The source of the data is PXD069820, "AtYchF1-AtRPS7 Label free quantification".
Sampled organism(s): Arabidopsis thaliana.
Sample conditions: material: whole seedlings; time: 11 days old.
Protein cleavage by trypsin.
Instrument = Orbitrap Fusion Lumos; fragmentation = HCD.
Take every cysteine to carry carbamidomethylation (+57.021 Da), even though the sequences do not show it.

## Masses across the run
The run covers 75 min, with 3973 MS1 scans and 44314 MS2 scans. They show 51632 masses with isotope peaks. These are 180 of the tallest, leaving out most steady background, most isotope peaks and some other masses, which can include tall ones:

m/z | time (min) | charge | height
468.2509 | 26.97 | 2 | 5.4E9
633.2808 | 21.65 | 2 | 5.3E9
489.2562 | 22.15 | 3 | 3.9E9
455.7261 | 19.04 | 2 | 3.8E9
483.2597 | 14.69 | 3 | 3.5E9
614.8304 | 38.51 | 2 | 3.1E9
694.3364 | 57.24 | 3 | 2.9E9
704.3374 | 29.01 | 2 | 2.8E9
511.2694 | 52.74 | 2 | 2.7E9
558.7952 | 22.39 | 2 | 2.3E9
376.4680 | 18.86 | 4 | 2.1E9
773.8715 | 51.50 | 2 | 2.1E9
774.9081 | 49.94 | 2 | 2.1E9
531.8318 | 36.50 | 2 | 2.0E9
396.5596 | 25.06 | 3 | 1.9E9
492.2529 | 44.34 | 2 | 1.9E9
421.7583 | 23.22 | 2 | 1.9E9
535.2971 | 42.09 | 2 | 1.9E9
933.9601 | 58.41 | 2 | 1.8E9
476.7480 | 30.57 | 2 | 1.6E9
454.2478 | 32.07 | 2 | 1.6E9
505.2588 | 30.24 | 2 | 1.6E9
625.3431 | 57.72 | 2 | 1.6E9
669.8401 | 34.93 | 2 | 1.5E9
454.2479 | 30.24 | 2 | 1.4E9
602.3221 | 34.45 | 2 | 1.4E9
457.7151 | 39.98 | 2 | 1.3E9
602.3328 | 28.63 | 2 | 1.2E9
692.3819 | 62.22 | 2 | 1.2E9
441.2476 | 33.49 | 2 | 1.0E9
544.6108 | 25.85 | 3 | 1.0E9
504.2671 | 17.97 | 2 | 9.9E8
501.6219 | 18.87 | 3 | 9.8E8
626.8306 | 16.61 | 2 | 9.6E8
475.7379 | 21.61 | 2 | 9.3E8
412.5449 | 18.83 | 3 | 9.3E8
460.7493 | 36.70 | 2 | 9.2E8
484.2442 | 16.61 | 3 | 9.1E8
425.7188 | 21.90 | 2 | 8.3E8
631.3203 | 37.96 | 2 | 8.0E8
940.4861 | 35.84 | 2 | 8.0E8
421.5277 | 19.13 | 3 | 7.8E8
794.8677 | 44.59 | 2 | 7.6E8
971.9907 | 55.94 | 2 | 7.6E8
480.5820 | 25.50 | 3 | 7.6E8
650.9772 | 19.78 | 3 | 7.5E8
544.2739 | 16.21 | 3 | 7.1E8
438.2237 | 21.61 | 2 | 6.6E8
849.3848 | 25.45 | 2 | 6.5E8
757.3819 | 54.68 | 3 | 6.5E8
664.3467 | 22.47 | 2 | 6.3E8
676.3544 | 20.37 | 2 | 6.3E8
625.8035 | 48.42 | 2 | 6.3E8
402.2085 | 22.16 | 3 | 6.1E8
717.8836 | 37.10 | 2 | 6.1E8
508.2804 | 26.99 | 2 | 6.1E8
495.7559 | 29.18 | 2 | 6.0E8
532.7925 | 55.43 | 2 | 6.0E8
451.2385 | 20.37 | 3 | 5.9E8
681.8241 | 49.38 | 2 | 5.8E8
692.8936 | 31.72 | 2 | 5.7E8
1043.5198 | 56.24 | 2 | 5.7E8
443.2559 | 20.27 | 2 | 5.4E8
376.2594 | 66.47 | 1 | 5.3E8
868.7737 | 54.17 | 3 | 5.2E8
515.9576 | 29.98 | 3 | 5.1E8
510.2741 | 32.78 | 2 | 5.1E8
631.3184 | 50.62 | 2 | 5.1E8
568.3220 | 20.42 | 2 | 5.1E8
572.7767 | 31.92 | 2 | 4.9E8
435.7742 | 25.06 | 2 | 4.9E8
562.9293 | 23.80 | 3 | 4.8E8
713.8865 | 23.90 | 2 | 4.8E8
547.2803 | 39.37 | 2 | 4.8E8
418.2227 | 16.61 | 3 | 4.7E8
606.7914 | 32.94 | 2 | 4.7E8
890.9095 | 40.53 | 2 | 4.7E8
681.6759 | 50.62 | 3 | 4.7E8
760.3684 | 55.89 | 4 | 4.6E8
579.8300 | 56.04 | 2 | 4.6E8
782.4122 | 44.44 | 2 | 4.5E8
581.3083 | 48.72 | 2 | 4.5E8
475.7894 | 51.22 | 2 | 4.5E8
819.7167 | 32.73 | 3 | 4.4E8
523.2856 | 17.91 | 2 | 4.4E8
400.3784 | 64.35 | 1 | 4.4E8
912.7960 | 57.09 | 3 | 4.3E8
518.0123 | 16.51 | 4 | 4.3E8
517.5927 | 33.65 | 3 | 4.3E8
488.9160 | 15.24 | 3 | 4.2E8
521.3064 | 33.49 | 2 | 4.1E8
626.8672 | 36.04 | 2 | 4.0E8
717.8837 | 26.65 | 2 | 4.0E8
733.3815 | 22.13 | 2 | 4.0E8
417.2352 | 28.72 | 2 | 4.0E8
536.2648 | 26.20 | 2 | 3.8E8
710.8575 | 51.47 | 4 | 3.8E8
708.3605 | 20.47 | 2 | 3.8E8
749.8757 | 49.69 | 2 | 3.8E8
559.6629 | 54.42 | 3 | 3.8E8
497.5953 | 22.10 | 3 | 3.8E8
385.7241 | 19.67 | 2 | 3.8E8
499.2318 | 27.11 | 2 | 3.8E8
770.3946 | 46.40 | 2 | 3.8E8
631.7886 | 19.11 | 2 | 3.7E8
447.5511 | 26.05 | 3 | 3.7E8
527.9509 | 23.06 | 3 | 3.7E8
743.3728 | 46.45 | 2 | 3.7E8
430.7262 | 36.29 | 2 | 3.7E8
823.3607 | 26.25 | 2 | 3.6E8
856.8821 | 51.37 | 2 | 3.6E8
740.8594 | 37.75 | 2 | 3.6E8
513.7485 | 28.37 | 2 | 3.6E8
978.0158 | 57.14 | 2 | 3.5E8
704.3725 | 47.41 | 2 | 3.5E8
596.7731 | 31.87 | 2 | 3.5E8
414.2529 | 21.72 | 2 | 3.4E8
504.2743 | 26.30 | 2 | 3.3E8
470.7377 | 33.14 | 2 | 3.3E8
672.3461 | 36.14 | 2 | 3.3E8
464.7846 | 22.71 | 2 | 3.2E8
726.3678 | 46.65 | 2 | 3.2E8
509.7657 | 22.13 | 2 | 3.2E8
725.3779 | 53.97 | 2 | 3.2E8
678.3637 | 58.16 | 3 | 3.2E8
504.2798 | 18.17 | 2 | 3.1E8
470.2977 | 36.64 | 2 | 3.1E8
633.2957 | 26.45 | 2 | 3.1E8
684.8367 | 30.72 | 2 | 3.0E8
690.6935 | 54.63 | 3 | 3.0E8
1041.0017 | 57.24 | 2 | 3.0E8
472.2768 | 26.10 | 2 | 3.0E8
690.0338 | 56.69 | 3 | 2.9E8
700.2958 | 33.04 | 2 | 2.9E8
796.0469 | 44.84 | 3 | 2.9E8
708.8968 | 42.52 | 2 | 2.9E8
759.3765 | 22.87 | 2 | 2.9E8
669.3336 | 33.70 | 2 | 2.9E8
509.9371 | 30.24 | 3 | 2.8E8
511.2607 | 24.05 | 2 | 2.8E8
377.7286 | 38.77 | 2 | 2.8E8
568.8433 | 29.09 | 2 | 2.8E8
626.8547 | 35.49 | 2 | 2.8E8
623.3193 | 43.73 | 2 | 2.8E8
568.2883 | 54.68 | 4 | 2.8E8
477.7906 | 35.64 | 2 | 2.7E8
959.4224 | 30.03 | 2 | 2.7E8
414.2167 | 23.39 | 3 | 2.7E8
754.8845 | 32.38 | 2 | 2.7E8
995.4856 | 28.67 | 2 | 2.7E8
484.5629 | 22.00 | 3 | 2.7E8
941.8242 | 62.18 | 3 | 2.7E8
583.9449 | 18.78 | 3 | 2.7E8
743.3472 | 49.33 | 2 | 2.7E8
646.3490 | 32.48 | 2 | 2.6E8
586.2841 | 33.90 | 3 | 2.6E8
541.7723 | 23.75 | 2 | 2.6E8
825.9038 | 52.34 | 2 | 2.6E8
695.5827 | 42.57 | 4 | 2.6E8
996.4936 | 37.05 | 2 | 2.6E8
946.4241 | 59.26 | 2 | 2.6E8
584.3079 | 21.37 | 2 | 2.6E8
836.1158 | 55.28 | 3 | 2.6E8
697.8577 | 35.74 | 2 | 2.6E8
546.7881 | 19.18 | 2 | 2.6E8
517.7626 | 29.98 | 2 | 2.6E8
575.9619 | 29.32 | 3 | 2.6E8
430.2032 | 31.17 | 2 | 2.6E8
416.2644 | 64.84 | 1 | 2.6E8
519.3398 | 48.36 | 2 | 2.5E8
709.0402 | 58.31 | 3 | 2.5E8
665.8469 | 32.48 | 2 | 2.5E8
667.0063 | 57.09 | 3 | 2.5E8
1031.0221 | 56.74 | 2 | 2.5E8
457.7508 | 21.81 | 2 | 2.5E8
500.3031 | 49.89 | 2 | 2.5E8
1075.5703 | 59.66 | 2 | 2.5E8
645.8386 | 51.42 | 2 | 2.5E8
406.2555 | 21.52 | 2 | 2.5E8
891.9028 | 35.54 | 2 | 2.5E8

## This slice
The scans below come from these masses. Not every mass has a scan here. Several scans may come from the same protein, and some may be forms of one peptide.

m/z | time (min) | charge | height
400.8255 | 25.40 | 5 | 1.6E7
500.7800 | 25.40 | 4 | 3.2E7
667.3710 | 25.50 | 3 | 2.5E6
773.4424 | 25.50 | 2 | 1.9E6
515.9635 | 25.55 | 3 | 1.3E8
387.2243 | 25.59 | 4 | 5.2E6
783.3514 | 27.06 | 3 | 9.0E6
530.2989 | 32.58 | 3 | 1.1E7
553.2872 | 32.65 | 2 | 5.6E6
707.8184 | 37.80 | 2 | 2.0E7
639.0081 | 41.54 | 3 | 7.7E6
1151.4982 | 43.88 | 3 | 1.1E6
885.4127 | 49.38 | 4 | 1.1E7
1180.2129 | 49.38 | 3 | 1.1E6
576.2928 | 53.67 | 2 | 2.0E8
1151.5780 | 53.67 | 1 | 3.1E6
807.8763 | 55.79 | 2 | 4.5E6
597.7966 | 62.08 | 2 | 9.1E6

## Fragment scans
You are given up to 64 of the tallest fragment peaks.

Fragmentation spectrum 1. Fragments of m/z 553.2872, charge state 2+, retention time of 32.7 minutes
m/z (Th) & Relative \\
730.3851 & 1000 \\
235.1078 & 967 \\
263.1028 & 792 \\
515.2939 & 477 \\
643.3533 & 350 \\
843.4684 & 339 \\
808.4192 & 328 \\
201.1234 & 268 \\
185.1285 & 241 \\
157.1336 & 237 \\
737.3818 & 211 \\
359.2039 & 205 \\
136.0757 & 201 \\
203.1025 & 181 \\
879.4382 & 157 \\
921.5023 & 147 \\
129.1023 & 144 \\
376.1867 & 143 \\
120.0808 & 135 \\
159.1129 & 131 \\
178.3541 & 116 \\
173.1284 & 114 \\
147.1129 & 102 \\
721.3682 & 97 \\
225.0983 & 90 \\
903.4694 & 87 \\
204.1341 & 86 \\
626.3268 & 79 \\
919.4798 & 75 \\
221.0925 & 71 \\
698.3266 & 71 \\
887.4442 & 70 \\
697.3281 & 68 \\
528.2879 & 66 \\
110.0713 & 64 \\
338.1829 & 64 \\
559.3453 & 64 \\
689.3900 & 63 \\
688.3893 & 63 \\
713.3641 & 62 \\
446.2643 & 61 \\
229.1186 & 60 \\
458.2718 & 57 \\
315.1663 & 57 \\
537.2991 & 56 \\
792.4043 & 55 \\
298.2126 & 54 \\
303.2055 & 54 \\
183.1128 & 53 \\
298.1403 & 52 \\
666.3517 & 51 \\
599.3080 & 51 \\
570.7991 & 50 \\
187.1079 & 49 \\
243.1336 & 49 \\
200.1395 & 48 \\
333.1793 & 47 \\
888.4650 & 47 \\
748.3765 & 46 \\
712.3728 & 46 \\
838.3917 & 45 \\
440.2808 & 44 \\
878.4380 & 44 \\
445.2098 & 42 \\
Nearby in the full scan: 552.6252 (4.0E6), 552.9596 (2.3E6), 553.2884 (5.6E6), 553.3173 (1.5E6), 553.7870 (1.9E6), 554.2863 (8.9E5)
ID: DFLSQGVRPS
Match confidence: confident, 99%
Explained peaks:
- 120.0808: F immonium
- 173.1284: LS-CO internal
- 183.1128: LS-H2O internal
- 201.1234: LS internal
- 203.1025: y2
- 235.1078: a2
- 263.1028: b2
- 359.2039: y3
- 376.1867: b3
- 445.2098: b4-H2O
- 458.2718: y4
- 515.2939: y5
- 626.3268: y6-NH3
- 643.3533: y6
- 712.3728: y7-H2O
- 713.3641: y7-NH3
- 730.3851: y7
- 843.4684: y8
- 903.4694: b8

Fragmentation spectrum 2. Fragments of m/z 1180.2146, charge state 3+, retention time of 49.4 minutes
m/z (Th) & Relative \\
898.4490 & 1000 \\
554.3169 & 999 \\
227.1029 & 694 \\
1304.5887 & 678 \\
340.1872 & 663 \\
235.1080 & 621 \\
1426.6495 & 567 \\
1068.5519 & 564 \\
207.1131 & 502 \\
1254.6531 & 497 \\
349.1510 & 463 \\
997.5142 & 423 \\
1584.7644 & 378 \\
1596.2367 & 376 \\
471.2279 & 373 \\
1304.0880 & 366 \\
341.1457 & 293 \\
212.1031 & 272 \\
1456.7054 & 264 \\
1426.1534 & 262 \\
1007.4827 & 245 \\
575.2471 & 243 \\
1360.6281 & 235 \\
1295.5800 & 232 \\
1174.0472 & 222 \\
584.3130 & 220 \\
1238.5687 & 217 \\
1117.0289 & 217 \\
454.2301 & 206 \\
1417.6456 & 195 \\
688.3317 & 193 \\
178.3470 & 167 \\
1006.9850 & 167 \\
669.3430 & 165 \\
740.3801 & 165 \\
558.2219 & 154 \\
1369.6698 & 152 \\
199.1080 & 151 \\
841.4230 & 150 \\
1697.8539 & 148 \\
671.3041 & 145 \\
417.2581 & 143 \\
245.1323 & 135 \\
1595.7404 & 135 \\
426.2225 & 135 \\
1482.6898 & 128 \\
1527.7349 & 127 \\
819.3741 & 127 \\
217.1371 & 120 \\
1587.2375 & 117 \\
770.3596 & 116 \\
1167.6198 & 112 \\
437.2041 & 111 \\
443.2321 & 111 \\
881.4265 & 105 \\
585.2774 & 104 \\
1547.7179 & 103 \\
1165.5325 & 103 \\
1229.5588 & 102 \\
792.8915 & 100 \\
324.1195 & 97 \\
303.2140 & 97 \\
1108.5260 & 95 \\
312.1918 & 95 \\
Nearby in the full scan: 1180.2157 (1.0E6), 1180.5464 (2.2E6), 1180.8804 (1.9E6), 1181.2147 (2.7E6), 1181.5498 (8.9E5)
ID: YANPEIMIMENGYGEELGASDSVAVGTADHNRK
Match confidence: confident, 99%
Explained peaks:
- 199.1080: PE-CO internal
- 207.1131: a2
- 212.1031: NP internal
- 217.1371: IM-CO internal
- 227.1029: PE internal
- 235.1080: b2
- 245.1323: IM internal
- 303.2140: y2
- 340.1872: PEI internal
- 341.1457: NPE internal
- 349.1510: b3
- 417.2581: y3
- 454.2301: NPEI internal
- 471.2279: PEIM internal
- 554.3169: y4
- 558.2219: b5-NH3
- 575.2471: b5
- 584.3130: y11^2
- 669.3430: y5
- 671.3041: b6-NH3
- 688.3317: b6
- 740.3801: y6
- 792.8915: y16^2
- 819.3741: b7
- 841.4230: y7
- 881.4265: y8-NH3
- 898.4490: y8
- 997.5142: y9
- 1006.9850: y20^2
- 1007.4827: y20^2 iso1
- 1068.5519: y10
- 1108.5260: y22-NH3^2
- 1117.0289: y22^2
- 1165.5325: y23-NH3^2
- 1167.6198: y11
- 1174.0472: y23^2
- 1229.5588: y24-H2O^2
- 1238.5687: y24^2
- 1254.6531: y12
- 1295.5800: y25-NH3^2
- 1304.0880: y25^2
- 1304.5887: y25^2 iso1
- 1360.6281: y26^2
- 1369.6698: y13
- 1417.6456: y27-NH3^2
- 1426.1534: y27^2
- 1426.6495: y27^2 iso1
- 1456.7054: y14
- 1482.6898: y28^2
- 1527.7349: y15
- 1584.7644: y16
- 1587.2375: y30-NH3^2
- 1595.7404: y30^2
- 1596.2367: y30^2 iso1
- 1697.8539: y17

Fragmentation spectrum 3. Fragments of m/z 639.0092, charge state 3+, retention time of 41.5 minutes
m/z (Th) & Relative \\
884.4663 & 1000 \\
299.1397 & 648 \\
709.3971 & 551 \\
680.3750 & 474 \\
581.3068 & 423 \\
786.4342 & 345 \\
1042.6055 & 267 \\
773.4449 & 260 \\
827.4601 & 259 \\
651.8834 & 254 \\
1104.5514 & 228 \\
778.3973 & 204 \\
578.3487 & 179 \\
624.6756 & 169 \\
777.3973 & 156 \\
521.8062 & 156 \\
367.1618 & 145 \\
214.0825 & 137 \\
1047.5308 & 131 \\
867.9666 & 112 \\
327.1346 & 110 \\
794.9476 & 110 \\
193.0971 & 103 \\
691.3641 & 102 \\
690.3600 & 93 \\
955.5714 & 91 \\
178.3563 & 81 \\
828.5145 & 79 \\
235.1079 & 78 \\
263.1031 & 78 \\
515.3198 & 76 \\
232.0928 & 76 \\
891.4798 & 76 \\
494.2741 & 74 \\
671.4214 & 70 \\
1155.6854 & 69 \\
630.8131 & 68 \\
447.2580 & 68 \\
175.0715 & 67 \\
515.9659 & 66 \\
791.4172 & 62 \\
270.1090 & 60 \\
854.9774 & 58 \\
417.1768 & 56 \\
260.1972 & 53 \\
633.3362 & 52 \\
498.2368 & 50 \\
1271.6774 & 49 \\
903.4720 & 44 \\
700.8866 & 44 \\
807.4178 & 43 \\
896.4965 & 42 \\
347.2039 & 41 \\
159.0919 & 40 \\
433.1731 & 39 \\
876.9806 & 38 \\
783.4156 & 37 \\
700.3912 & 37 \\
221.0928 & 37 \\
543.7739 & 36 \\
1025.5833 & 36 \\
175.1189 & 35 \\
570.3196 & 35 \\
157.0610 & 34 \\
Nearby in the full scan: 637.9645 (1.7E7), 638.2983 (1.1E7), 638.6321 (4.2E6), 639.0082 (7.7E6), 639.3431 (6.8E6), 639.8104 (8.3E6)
ID: YYK(+43.01)DFLSQGVRPSALK
Match confidence: likely, 80%
Other candidates: (+43.01)-YYKDFLSQGVRPSALK, unlikely, 5%
Explained peaks (first sequence):
- 260.1972: y2
- 299.1397: a2
- 327.1346: b2
- 498.2368: b3
- 515.3198: y5
- 521.8062: y10^2
- 578.3487: y11^2
- 633.3362: parent-NH3^3
- 651.8834: y12^2
- 671.4214: y6
- 700.3912: y13-H2O^2
- 700.8866: y13-NH3^2
- 709.3971: y13^2
- 786.4342: y14-NH3^2
- 794.9476: y14^2
- 867.9666: y15-NH3^2
- 955.5714: y9
- 1025.5833: y10-NH3
- 1042.6055: y10
- 1155.6854: y11

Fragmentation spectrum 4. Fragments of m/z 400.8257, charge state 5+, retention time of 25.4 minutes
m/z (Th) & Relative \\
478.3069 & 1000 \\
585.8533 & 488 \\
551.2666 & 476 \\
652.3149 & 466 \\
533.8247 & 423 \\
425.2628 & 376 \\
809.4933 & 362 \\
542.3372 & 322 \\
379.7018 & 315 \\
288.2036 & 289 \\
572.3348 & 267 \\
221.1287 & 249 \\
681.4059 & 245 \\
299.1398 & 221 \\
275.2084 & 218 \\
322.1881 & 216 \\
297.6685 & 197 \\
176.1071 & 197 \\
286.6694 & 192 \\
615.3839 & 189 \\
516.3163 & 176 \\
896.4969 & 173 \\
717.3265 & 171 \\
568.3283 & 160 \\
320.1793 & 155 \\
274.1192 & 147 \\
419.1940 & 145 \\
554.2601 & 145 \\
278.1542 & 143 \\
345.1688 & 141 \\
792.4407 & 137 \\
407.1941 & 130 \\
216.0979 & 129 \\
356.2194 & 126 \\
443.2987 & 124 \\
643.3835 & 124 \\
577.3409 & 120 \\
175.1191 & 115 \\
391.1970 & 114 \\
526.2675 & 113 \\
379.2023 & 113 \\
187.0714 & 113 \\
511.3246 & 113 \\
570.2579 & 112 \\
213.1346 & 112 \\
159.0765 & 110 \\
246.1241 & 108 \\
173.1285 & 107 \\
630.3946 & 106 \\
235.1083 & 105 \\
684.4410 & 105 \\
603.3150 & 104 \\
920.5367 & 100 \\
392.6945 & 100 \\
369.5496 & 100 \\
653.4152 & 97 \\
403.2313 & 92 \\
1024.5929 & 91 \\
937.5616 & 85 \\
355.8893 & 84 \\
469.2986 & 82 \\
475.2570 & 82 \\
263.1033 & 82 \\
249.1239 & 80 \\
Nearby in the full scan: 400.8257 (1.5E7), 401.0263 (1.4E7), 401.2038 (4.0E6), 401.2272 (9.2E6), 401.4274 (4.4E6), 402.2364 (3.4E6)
ID: YYKDFLSQGVRPSALKK
Match confidence: probable, 90%
Explained peaks:
- 275.2084: y2
- 299.1398: a2
- 391.1970: KDF internal
- 407.1941: b6-NH3^2
- 469.2986: y9-H2O^2
- 478.3069: y9^2
- 533.8247: y10-NH3^2
- 542.3372: y10^2
- 554.2601: YKDF internal
- 570.2579: b4
- 577.3409: y11-NH3^2
- 585.8533: y11^2
- 717.3265: b5

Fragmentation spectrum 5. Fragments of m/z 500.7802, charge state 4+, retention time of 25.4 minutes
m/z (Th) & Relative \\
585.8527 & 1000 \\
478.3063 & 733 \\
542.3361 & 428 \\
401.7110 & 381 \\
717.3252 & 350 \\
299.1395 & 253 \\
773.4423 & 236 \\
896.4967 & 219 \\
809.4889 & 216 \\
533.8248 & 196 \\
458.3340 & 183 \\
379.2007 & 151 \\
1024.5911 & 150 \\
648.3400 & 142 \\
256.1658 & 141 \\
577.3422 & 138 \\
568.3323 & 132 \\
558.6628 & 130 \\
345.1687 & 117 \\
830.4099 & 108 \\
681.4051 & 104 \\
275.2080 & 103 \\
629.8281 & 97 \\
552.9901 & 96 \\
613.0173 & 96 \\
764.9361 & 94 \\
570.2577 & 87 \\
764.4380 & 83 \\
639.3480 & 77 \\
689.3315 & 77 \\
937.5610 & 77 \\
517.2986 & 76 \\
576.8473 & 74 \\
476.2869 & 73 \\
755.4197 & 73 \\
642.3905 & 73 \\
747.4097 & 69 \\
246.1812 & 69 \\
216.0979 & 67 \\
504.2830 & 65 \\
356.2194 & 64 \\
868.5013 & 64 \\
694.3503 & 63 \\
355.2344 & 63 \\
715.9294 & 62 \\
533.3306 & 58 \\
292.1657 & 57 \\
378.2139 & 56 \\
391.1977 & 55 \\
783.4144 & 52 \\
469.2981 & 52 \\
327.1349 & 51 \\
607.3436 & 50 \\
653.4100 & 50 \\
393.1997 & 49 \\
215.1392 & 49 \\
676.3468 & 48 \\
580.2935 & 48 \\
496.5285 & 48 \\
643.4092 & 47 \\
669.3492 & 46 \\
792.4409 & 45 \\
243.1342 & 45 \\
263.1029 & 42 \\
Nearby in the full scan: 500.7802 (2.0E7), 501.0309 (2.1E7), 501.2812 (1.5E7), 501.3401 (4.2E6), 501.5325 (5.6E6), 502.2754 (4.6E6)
Same neutral mass as scan 4, at another charge and at about the same time. The peaks in common include scan 4's b4, b5, y2, y9^2, y10^2 and y11^2.
ID: YYKDFLSQGVRPSALKK
Match confidence: confident, 99%
Explained peaks:
- 216.0979: SQ internal
- 263.1029: DF internal
- 275.2080: y2
- 292.1657: YK internal
- 299.1395: a2
- 327.1349: b2
- 391.1977: KDF internal
- 469.2981: y9-H2O^2
- 478.3063: y9^2
- 496.5285: parent-NH3^4
- 504.2830: KDFL internal
- 533.3306: y10-H2O^2
- 533.8248: y10-NH3^2
- 542.3361: y10^2
- 558.6628: y15^3
- 570.2577: b4
- 576.8473: y11-H2O^2
- 577.3422: y11-NH3^2
- 585.8527: y11^2
- 613.0173: y16^3
- 642.3905: y12^2
- 643.4092: y6
- 689.3315: a5
- 715.9294: y13^2
- 717.3252: b5
- 764.4380: y14-H2O^2
- 764.9361: y14-NH3^2
- 773.4423: y14^2
- 830.4099: b6
Probably mixed in: KNHVYLVMGAIEK [z=3] - y5 517.2986, y6 648.3400, y7 747.4097, b6 755.4197

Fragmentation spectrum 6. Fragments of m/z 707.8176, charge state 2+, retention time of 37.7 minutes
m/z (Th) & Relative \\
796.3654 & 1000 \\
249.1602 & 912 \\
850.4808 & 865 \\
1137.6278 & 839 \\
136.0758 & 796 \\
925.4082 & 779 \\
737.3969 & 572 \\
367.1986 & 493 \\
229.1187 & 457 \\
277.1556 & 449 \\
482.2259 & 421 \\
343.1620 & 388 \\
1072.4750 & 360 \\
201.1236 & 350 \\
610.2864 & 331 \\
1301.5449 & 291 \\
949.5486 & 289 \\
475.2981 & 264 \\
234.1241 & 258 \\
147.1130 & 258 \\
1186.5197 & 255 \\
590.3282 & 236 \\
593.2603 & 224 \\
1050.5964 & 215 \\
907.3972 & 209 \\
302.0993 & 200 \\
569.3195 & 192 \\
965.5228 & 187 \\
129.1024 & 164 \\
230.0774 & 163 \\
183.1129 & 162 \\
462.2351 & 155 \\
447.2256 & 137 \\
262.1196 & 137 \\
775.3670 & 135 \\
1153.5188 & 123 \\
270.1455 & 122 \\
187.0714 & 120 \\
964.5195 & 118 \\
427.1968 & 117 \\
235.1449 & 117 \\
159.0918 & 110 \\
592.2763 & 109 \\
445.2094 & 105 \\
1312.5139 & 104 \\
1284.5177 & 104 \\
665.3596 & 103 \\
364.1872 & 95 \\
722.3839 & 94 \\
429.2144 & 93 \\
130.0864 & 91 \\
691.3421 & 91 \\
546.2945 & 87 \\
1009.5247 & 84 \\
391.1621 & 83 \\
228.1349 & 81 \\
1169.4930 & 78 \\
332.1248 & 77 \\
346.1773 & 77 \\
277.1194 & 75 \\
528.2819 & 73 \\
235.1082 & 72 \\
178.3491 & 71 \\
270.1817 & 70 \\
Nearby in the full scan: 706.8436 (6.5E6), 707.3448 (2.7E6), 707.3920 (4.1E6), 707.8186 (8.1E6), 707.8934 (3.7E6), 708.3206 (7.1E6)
ID: LDNFEWQDGYK
Match confidence: confident, 99%
Explained peaks:
- 129.1024: y1-H2O
- 130.0864: y1-NH3
- 136.0758: Y immonium
- 147.1130: y1
- 159.0918: W immonium
- 201.1236: a2
- 229.1187: b2
- 230.0774: DN internal
- 234.1241: NF-CO internal
- 262.1196: NF internal
- 277.1194: FE internal
- 343.1620: b3
- 367.1986: y3
- 391.1621: NFE internal
- 482.2259: y4
- 592.2763: y5-H2O
- 593.2603: y5-NH3
- 610.2864: y5
- 796.3654: y6
- 907.3972: y7-H2O
- 925.4082: y7
- 1072.4750: y8
- 1169.4930: y9-NH3
- 1186.5197: y9
- 1284.5177: y10-NH3
- 1301.5449: y10

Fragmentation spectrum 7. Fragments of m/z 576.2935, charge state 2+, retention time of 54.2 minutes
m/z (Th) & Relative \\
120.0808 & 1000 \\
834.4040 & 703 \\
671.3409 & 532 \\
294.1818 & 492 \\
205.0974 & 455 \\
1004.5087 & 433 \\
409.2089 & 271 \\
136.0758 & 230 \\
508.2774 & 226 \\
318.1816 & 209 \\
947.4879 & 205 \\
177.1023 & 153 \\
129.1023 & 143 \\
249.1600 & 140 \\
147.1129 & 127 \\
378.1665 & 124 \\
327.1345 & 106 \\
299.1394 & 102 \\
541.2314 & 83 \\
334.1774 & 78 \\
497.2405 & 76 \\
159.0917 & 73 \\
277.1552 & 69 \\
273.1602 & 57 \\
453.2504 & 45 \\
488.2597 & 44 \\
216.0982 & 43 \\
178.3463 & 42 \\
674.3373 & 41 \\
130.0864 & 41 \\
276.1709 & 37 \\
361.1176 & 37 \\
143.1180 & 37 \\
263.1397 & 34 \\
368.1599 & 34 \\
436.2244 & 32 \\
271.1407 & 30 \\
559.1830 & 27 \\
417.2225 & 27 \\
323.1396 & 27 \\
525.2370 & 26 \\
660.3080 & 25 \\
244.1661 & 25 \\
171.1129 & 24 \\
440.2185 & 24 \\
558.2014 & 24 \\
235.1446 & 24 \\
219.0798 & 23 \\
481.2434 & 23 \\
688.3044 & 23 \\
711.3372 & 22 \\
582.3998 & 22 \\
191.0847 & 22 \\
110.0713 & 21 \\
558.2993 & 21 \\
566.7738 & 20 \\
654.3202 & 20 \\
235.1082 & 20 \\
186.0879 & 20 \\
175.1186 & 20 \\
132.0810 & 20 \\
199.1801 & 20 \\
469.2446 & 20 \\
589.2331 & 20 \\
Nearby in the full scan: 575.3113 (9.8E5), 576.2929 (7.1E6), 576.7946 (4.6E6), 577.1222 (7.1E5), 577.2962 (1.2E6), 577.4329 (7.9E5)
ID: FGLYYVDFK
Match confidence: confident, 99%
Explained peaks:
- 120.0808: F immonium
- 129.1023: y1-H2O
- 130.0864: y1-NH3
- 136.0758: Y immonium
- 143.1180: GL-CO internal
- 147.1129: y1
- 171.1129: GL internal
- 177.1023: a2
- 205.0974: b2
- 235.1446: YV-CO internal
- 263.1397: YV internal
- 276.1709: y2-H2O
- 277.1552: y2-NH3
- 294.1818: y2
- 299.1394: YY-CO internal
- 318.1816: b3
- 327.1345: YY internal
- 334.1774: GLY internal
- 378.1665: YVD internal
- 409.2089: y3
- 440.2185: LYY internal
- 453.2504: a4
- 481.2434: b4
- 497.2405: GLYY internal
- 508.2774: y4
- 525.2370: YVDF internal
- 541.2314: YYVD internal
- 654.3202: y5-NH3
- 671.3409: y5
- 834.4040: y6
- 947.4879: y7
- 1004.5087: y8

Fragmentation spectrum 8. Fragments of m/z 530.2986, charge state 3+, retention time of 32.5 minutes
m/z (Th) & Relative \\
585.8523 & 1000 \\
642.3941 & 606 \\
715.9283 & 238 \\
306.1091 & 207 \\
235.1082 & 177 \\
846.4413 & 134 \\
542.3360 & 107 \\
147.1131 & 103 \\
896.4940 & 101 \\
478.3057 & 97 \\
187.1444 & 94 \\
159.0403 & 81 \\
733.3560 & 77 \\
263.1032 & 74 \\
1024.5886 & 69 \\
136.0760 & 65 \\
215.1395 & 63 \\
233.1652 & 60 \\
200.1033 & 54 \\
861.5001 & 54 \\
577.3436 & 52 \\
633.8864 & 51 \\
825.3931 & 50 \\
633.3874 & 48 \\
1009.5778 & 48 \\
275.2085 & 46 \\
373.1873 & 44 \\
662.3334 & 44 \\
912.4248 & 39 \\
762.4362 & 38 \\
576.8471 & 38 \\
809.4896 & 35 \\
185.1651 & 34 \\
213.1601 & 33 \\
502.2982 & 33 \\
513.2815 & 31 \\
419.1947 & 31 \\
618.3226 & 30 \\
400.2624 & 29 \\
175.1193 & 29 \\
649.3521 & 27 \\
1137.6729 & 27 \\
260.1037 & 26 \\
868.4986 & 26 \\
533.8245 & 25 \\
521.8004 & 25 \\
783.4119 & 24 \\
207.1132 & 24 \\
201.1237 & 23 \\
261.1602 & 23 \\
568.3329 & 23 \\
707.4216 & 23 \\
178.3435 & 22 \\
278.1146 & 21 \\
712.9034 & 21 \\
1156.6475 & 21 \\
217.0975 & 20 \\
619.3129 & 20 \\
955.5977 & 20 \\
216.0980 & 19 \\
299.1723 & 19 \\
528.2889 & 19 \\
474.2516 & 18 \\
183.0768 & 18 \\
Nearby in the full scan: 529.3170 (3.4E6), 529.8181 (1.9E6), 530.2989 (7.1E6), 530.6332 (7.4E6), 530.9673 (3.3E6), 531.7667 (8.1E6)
Relative to scan 5, the neutral mass is about 411.22 Da lighter. Recurring here: scan 5's y2, y9^2, y10^2, y11^2, y12^2 and y13^2. Moved by the same mass: scan 5's b4 to 159.0403 (b1 here), b5 to 306.1091 (b2 here), b6 to 419.1947 (b3 here).
ID: (+43.01)-DFLSQGVRPSALKK
Match confidence: probable, 85%
Explained peaks:
- 147.1131: y1
- 159.0403: b1
- 201.1237: LS internal
- 216.0980: SQ internal
- 233.1652: FL-CO internal
- 261.1602: FL internal
- 275.2085: y2
- 278.1146: a2
- 306.1091: b2
- 400.2624: y7^2
- 419.1947: b3
- 478.3057: y9^2
- 533.8245: y10-NH3^2
- 542.3360: y10^2
- 576.8471: y11-H2O^2
- 577.3436: y11-NH3^2
- 585.8523: y11^2
- 633.3874: y12-H2O^2
- 633.8864: y12-NH3^2
- 642.3941: y12^2
- 707.4216: y13-NH3^2
- 715.9283: y13^2
- 955.5977: y9

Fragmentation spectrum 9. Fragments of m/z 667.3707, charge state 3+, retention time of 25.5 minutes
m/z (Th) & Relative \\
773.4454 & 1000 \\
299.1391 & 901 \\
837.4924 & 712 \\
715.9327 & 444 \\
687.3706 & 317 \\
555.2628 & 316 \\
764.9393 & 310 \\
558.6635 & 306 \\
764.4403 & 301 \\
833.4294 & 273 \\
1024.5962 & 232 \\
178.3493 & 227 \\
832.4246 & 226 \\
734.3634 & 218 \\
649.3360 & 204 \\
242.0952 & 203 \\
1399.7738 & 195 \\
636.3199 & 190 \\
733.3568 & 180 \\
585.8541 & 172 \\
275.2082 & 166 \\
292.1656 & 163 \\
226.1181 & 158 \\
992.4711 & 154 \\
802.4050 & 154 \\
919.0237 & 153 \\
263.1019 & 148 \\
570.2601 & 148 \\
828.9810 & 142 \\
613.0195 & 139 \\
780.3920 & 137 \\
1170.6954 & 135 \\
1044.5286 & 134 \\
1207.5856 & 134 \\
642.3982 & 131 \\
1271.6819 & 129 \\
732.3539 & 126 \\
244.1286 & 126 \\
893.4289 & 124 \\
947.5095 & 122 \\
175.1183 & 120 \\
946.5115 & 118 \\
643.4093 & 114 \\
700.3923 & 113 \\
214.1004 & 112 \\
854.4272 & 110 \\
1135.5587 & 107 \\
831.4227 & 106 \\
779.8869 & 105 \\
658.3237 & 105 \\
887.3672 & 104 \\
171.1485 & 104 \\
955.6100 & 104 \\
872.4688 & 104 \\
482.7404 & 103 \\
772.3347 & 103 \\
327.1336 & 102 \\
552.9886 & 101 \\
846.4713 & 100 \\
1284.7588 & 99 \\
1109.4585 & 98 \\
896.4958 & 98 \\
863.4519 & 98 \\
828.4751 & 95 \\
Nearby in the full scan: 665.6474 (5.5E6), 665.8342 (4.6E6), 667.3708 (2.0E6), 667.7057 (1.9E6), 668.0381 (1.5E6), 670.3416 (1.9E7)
The same neutral mass as scan 5, in a different charge state and at about the same time. Recurring here: that scan's y2, y6, y11^2, y12^2, y13^2, y14^2, y15^3 and y16^3.
ID: YYKDFLSQGVRPSALKK
Match confidence: confident, 99%
Explained peaks:
- 244.1286: KD internal
- 263.1019: DF internal
- 275.2082: y2
- 292.1656: YK internal
- 299.1391: a2
- 327.1336: b2
- 558.6635: y15^3
- 570.2601: b4
- 585.8541: y11^2
- 613.0195: y16^3
- 642.3982: y12^2
- 643.4093: y6
- 715.9327: y13^2
- 764.4403: y14-H2O^2
- 764.9393: y14-NH3^2
- 773.4454: y14^2
- 828.4751: y15-H2O^2
- 828.9810: y15-NH3^2
- 837.4924: y15^2
- 863.4519: b15^2
- 919.0237: y16^2
- 955.6100: y9
- 1170.6954: y11

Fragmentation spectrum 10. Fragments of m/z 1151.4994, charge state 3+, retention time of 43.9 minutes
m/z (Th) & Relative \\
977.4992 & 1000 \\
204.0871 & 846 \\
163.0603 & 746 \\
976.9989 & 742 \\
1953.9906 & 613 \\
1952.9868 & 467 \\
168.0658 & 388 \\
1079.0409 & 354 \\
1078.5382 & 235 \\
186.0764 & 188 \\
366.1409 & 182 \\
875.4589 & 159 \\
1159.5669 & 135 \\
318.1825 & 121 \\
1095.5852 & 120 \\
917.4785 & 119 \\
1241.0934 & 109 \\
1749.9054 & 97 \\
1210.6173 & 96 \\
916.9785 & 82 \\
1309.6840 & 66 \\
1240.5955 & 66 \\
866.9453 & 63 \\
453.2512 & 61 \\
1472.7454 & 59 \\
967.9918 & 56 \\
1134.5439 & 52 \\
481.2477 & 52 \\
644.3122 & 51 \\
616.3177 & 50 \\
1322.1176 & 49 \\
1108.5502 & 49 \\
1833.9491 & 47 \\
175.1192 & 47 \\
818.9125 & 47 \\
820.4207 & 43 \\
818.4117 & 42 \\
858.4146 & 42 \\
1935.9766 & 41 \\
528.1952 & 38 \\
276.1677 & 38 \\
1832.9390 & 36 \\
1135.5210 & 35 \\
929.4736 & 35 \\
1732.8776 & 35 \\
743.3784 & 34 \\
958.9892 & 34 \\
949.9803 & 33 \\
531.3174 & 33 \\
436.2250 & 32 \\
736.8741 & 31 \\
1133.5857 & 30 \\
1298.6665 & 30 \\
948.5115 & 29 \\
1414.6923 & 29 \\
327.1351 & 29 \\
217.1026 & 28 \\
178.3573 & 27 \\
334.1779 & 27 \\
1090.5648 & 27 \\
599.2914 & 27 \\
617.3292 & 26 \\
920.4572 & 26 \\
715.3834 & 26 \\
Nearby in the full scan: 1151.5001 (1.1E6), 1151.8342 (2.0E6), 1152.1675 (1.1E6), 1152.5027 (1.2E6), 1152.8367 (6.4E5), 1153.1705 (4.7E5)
ID: FGLYYVDFKNN(+1702.58)LTR
Match confidence: probable, 90%
Explained peaks:
- 168.0658: ox HexNAc-2H2O
- 175.1192: y1
- 186.0764: ox HexNAc-H2O
- 204.0871: ox HexNAc
- 276.1677: y2
- 318.1825: b3
- 327.1351: YY internal
- 334.1779: GLY internal
- 366.1409: ox HexHexNAc
- 453.2512: a4
- 481.2477: b4
- 528.1952: ox Hex2HexNAc
- 616.3177: a5
- 617.3292: y5
- 644.3122: b5
- 715.3834: a6
- 743.3784: b6
- 858.4146: b7
- 976.9989: Y1^2
- 977.4992: Y1^2 iso1
- 1078.5382: Y2^2
- 1079.0409: Y2^2 iso1
- 1133.5857: b9
- 1159.5669: Y3^2
- 1240.5955: Y4^2
- 1241.0934: Y4^2 iso1
- 1749.9054: Y0
- 1952.9868: Y1
- 1953.9906: Y1 iso1

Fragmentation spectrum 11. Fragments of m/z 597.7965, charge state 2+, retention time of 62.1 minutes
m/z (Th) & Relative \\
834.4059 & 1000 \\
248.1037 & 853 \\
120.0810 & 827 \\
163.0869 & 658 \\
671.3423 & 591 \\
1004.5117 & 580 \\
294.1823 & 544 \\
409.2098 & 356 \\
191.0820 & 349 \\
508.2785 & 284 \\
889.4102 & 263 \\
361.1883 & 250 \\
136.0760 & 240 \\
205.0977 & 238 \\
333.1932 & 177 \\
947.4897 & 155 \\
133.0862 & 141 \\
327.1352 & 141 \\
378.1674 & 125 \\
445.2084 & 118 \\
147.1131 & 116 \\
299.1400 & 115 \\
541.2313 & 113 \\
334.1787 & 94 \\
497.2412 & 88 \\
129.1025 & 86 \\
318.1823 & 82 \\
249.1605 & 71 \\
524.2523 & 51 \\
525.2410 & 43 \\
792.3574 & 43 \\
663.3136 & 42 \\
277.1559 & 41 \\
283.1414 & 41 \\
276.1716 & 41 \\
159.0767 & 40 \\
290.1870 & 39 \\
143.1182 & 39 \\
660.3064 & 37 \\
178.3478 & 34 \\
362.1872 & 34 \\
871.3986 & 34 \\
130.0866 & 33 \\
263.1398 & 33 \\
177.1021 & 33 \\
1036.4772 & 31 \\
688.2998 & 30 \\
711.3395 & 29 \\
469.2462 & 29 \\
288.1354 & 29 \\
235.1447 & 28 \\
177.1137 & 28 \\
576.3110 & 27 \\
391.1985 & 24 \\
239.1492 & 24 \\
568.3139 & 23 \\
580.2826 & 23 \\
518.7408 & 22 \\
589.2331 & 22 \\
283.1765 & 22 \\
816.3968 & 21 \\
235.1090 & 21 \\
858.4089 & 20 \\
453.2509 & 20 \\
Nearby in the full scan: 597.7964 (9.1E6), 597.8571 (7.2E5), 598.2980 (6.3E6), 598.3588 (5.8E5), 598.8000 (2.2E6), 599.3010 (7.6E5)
Compared with scan 7, the neutral mass is about 43.01 Da heavier. Recurring here: that scan's y1, y2, y3, y4, y5, y6, y7 and y8. Moved by the same mass: that scan's b2 to 248.1037, b3 to 361.1883, b4 to 524.2523.
ID: (+43.01)-FGLYYVDFK
Match confidence: probable, 90%
Explained peaks:
- 120.0810: F immonium
- 129.1025: y1-H2O
- 130.0866: y1-NH3
- 136.0760: Y immonium
- 147.1131: y1
- 163.0869: a1
- 191.0820: b1
- 235.1447: YV-CO internal
- 248.1037: b2
- 263.1398: YV internal
- 276.1716: y2-H2O
- 277.1559: y2-NH3
- 294.1823: y2
- 299.1400: YY-CO internal
- 327.1352: YY internal
- 333.1932: a3
- 334.1787: GLY internal
- 361.1883: b3
- 378.1674: YVD internal
- 391.1985: y3-H2O
- 409.2098: y3
- 497.2412: GLYY internal
- 508.2785: y4
- 524.2523: b4
- 541.2313: YYVD internal
- 671.3423: y5
- 816.3968: y6-H2O
- 834.4059: y6
- 947.4897: y7
- 1004.5117: y8

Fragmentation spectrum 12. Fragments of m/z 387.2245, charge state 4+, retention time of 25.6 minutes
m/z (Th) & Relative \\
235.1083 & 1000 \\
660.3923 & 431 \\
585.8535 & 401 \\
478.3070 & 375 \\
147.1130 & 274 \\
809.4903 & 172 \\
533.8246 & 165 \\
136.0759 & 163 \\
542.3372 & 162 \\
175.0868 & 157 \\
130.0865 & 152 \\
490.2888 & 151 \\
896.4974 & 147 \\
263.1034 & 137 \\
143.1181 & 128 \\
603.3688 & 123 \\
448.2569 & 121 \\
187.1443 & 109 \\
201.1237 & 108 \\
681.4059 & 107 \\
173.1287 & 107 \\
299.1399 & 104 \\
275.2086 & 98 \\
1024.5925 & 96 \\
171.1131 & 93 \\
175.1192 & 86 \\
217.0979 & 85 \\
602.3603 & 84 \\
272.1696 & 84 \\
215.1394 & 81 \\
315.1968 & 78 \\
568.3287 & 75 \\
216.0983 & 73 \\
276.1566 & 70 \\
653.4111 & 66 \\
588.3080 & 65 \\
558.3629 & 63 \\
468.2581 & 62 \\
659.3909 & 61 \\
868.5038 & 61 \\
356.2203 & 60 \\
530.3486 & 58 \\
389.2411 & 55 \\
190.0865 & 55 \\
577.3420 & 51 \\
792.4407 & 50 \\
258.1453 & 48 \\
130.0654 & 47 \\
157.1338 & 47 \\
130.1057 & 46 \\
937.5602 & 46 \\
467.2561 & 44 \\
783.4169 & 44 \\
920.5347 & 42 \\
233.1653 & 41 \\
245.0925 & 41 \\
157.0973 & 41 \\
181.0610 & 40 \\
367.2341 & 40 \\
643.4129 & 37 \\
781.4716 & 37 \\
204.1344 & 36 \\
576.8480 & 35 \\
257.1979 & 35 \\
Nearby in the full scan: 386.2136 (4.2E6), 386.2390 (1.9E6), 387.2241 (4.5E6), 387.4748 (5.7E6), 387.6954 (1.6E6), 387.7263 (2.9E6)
Compared with scan 8, this peptide measures about 43.01 Da lighter. Shared peaks include scan 8's y1, y2, y9^2, y10^2 and y11^2. Moved by the same mass: scan 8's b2 to 263.1034.
ID: DFLSQGVRPSALKK
Match confidence: confident, 99%
Explained peaks:
- 130.0865: y1-NH3
- 147.1130: y1
- 157.0973: GV internal
- 173.1287: LS-CO internal
- 201.1237: LS internal
- 216.0983: SQ internal
- 235.1083: a2
- 245.0925: b2-H2O
- 257.1979: y2-H2O
- 263.1034: b2
- 275.2086: y2
- 478.3070: y9^2
- 533.8246: y10-NH3^2
- 542.3372: y10^2
- 576.8480: y11-H2O^2
- 577.3420: y11-NH3^2
- 585.8535: y11^2
- 643.4129: y6
Probably mixed in: LGITIEK [z=2] - b2 171.1131, y2 276.1566, y3 389.2411, y4 490.2888, y5 603.3688, y6 660.3923

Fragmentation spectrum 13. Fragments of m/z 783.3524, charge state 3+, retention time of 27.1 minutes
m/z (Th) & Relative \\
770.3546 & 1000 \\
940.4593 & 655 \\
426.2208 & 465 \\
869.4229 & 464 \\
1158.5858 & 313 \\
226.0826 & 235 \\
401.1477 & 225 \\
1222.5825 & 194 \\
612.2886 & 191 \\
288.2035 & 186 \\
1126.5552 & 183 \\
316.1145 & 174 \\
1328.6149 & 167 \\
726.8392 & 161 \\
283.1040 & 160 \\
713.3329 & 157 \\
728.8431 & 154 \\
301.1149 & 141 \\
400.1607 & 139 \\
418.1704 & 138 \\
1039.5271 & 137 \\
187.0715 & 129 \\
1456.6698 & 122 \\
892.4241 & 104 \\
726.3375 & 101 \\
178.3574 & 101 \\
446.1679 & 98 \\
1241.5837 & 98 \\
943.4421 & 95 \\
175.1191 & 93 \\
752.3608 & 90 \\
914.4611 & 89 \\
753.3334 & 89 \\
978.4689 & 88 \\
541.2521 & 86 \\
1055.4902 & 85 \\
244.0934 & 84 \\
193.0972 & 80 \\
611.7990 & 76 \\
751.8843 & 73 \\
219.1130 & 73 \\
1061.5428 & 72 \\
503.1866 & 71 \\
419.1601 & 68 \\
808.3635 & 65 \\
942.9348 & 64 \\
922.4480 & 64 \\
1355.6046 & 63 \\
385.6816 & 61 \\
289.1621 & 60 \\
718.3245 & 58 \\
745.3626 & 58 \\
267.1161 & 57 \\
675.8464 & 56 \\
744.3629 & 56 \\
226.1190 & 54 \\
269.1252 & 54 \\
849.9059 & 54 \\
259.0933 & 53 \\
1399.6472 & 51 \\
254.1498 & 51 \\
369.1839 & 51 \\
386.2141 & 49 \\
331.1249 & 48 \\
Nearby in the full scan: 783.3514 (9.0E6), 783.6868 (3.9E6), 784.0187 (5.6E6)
ID: ENGYGEELGASDSVAVGTADHNR
Match confidence: confident, 99%
Explained peaks:
- 175.1191: y1
- 187.0715: GE internal
- 226.0826: b2-H2O
- 244.0934: b2
- 259.0933: EE internal
- 283.1040: b3-H2O
- 289.1621: y2
- 301.1149: b3
- 316.1145: GEE internal
- 331.1249: GASD internal
- 385.6816: y7^2
- 426.2208: y3
- 446.1679: b4-H2O
- 503.1866: b5-H2O
- 541.2521: y4
- 612.2886: y5
- 713.3329: y6
- 728.8431: y15^2
- 753.3334: y7-NH3
- 770.3546: y7
- 849.9059: y17^2
- 869.4229: y8
- 922.4480: y9-H2O
- 940.4593: y9
- 942.9348: y19^2
- 943.4421: y19^2 iso1
- 1039.5271: y10
- 1126.5552: y11
- 1241.5837: y12
- 1328.6149: y13
- 1399.6472: y14
- 1456.6698: y15

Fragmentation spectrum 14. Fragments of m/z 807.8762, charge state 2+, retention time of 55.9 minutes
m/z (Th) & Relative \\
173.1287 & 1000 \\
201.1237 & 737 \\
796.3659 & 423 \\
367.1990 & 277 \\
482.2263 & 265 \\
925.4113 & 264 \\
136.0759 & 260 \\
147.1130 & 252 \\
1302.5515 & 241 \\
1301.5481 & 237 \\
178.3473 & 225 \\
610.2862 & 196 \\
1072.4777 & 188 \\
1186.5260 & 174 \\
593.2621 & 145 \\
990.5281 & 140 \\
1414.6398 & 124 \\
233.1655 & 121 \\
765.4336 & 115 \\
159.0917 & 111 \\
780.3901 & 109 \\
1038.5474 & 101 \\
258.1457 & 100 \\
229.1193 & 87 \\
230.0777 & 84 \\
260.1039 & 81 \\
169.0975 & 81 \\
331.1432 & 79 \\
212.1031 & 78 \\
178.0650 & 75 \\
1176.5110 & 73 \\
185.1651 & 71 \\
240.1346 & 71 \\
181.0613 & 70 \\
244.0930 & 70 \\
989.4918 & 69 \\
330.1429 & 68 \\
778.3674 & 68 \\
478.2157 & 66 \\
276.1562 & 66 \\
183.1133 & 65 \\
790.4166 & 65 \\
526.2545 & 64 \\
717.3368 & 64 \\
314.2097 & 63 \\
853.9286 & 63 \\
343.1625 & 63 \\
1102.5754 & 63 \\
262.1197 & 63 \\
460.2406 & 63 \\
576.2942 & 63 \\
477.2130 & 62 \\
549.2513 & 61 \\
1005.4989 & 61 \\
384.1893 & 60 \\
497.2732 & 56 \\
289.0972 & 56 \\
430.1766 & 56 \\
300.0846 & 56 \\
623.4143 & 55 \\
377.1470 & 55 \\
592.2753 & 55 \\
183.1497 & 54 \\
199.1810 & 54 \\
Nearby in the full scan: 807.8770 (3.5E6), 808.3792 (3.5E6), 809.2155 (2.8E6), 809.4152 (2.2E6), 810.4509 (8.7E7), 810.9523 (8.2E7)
Relative to scan 6, the neutral mass is about 200.12 Da heavier. Shared peaks include that scan's y3, y4, y5, y6, y7, y8, y9 and y10.
ID: SLLDNFEWQDGYK
Match confidence: confident, 99%
Explained peaks:
- 136.0759: Y immonium
- 147.1130: y1
- 159.0917: W immonium
- 173.1287: a2
- 183.1133: b2-H2O
- 201.1237: b2
- 229.1193: LD internal
- 230.0777: DN internal
- 244.0930: QD internal
- 262.1197: NF internal
- 314.2097: b3
- 343.1625: LDN internal
- 367.1990: y3
- 377.1470: DNF internal
- 430.1766: WQD internal
- 482.2263: y4
- 526.2545: b5-NH3
- 592.2753: y5-H2O
- 593.2621: y5-NH3
- 610.2862: y5
- 796.3659: y6
- 925.4113: y7
- 1072.4777: y8
- 1186.5260: y9
- 1301.5481: y10
- 1302.5515: y10 iso1
- 1414.6398: y11

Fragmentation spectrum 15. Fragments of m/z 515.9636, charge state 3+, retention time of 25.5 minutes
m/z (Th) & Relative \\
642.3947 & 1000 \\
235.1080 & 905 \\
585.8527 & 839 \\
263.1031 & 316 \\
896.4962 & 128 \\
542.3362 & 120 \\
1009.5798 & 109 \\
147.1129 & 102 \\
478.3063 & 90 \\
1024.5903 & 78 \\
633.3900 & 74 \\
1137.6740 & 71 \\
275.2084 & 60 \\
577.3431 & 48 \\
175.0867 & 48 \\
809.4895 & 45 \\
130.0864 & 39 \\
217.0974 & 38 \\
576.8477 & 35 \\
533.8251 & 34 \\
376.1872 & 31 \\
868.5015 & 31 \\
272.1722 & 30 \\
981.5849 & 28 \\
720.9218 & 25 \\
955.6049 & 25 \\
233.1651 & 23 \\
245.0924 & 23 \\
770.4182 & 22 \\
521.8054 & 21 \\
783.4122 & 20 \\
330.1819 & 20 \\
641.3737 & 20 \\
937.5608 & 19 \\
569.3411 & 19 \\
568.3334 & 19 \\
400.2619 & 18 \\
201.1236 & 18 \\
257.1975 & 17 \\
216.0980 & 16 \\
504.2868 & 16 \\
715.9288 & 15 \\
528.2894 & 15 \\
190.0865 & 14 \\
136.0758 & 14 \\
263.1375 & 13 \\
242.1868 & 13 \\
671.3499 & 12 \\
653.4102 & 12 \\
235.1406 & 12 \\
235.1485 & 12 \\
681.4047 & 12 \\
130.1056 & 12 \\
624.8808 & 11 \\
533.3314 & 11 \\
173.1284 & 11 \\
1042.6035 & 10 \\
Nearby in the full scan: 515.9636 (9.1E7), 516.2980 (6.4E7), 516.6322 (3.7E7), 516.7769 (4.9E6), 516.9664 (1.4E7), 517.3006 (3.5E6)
The same neutral mass as scan 12, at another charge and at about the same time. Recurring here: scan 12's b2, y1, y2, y9^2, y10^2 and y11^2.
ID: DFLSQGVRPSALKK
Match confidence: confident, 99%
Explained peaks:
- 130.0864: y1-NH3
- 147.1129: y1
- 173.1284: LS-CO internal
- 201.1236: LS internal
- 216.0980: SQ internal
- 235.1080: a2
- 242.1868: LK internal
- 245.0924: b2-H2O
- 257.1975: y2-H2O
- 263.1031: b2
- 275.2084: y2
- 376.1872: b3
- 400.2619: y7^2
- 478.3063: y9^2
- 533.3314: y10-H2O^2
- 533.8251: y10-NH3^2
- 542.3362: y10^2
- 576.8477: y11-H2O^2
- 577.3431: y11-NH3^2
- 585.8527: y11^2
- 633.3900: y12-H2O^2
- 642.3947: y12^2
- 715.9288: y13^2
- 955.6049: y9

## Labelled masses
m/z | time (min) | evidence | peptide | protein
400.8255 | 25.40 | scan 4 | YYKDFLSQGVRPSALKK | BGLU23
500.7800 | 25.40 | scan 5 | YYKDFLSQGVRPSALKK | BGLU23
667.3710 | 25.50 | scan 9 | YYKDFLSQGVRPSALKK | BGLU23
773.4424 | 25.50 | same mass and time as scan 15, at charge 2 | DFLSQGVRPSALKK | BGLU23
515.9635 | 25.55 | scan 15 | DFLSQGVRPSALKK | BGLU23
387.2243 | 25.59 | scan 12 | DFLSQGVRPSALKK | BGLU23
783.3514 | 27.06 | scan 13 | ENGYGEELGASDSVAVGTADHNR | BGLU23
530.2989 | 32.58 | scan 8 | (+43.01)-DFLSQGVRPSALKK | BGLU23
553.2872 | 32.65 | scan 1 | DFLSQGVRPS | BGLU23
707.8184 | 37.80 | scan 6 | LDNFEWQDGYK | BGLU23 (or a close relative)
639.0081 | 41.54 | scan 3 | YYK(+43.01)DFLSQGVRPSALK (site uncertain) | BGLU23
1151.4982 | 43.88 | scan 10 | FGLYYVDFKNN(+1702.58)LTR | BGLU23 (or a close relative)
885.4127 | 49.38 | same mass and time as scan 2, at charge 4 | YANPEIMIMENGYGEELGASDSVAVGTADHNRK | BGLU23
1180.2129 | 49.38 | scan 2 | YANPEIMIMENGYGEELGASDSVAVGTADHNRK | BGLU23
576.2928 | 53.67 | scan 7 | FGLYYVDFK | BGLU23 (or a close relative)
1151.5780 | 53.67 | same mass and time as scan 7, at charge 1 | FGLYYVDFK | BGLU23 (or a close relative)
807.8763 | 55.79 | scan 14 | SLLDNFEWQDGYK | BGLU23 (or a close relative)
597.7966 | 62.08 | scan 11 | (+43.01)-FGLYYVDFK | BGLU23 (or a close relative)

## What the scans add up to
- Scans 1, 2, 3, 4, 5, 6, 7, 8, 9, 10, 11, 12, 13, 14 and 15: 10 peptides of Beta-glucosidase 23 (BGLU23, Q9SR37). These scans cover residues 409-441, 469-481, 484-497 and 505-521 of its 524 residues. 4 of the peptides could also come from a close relative.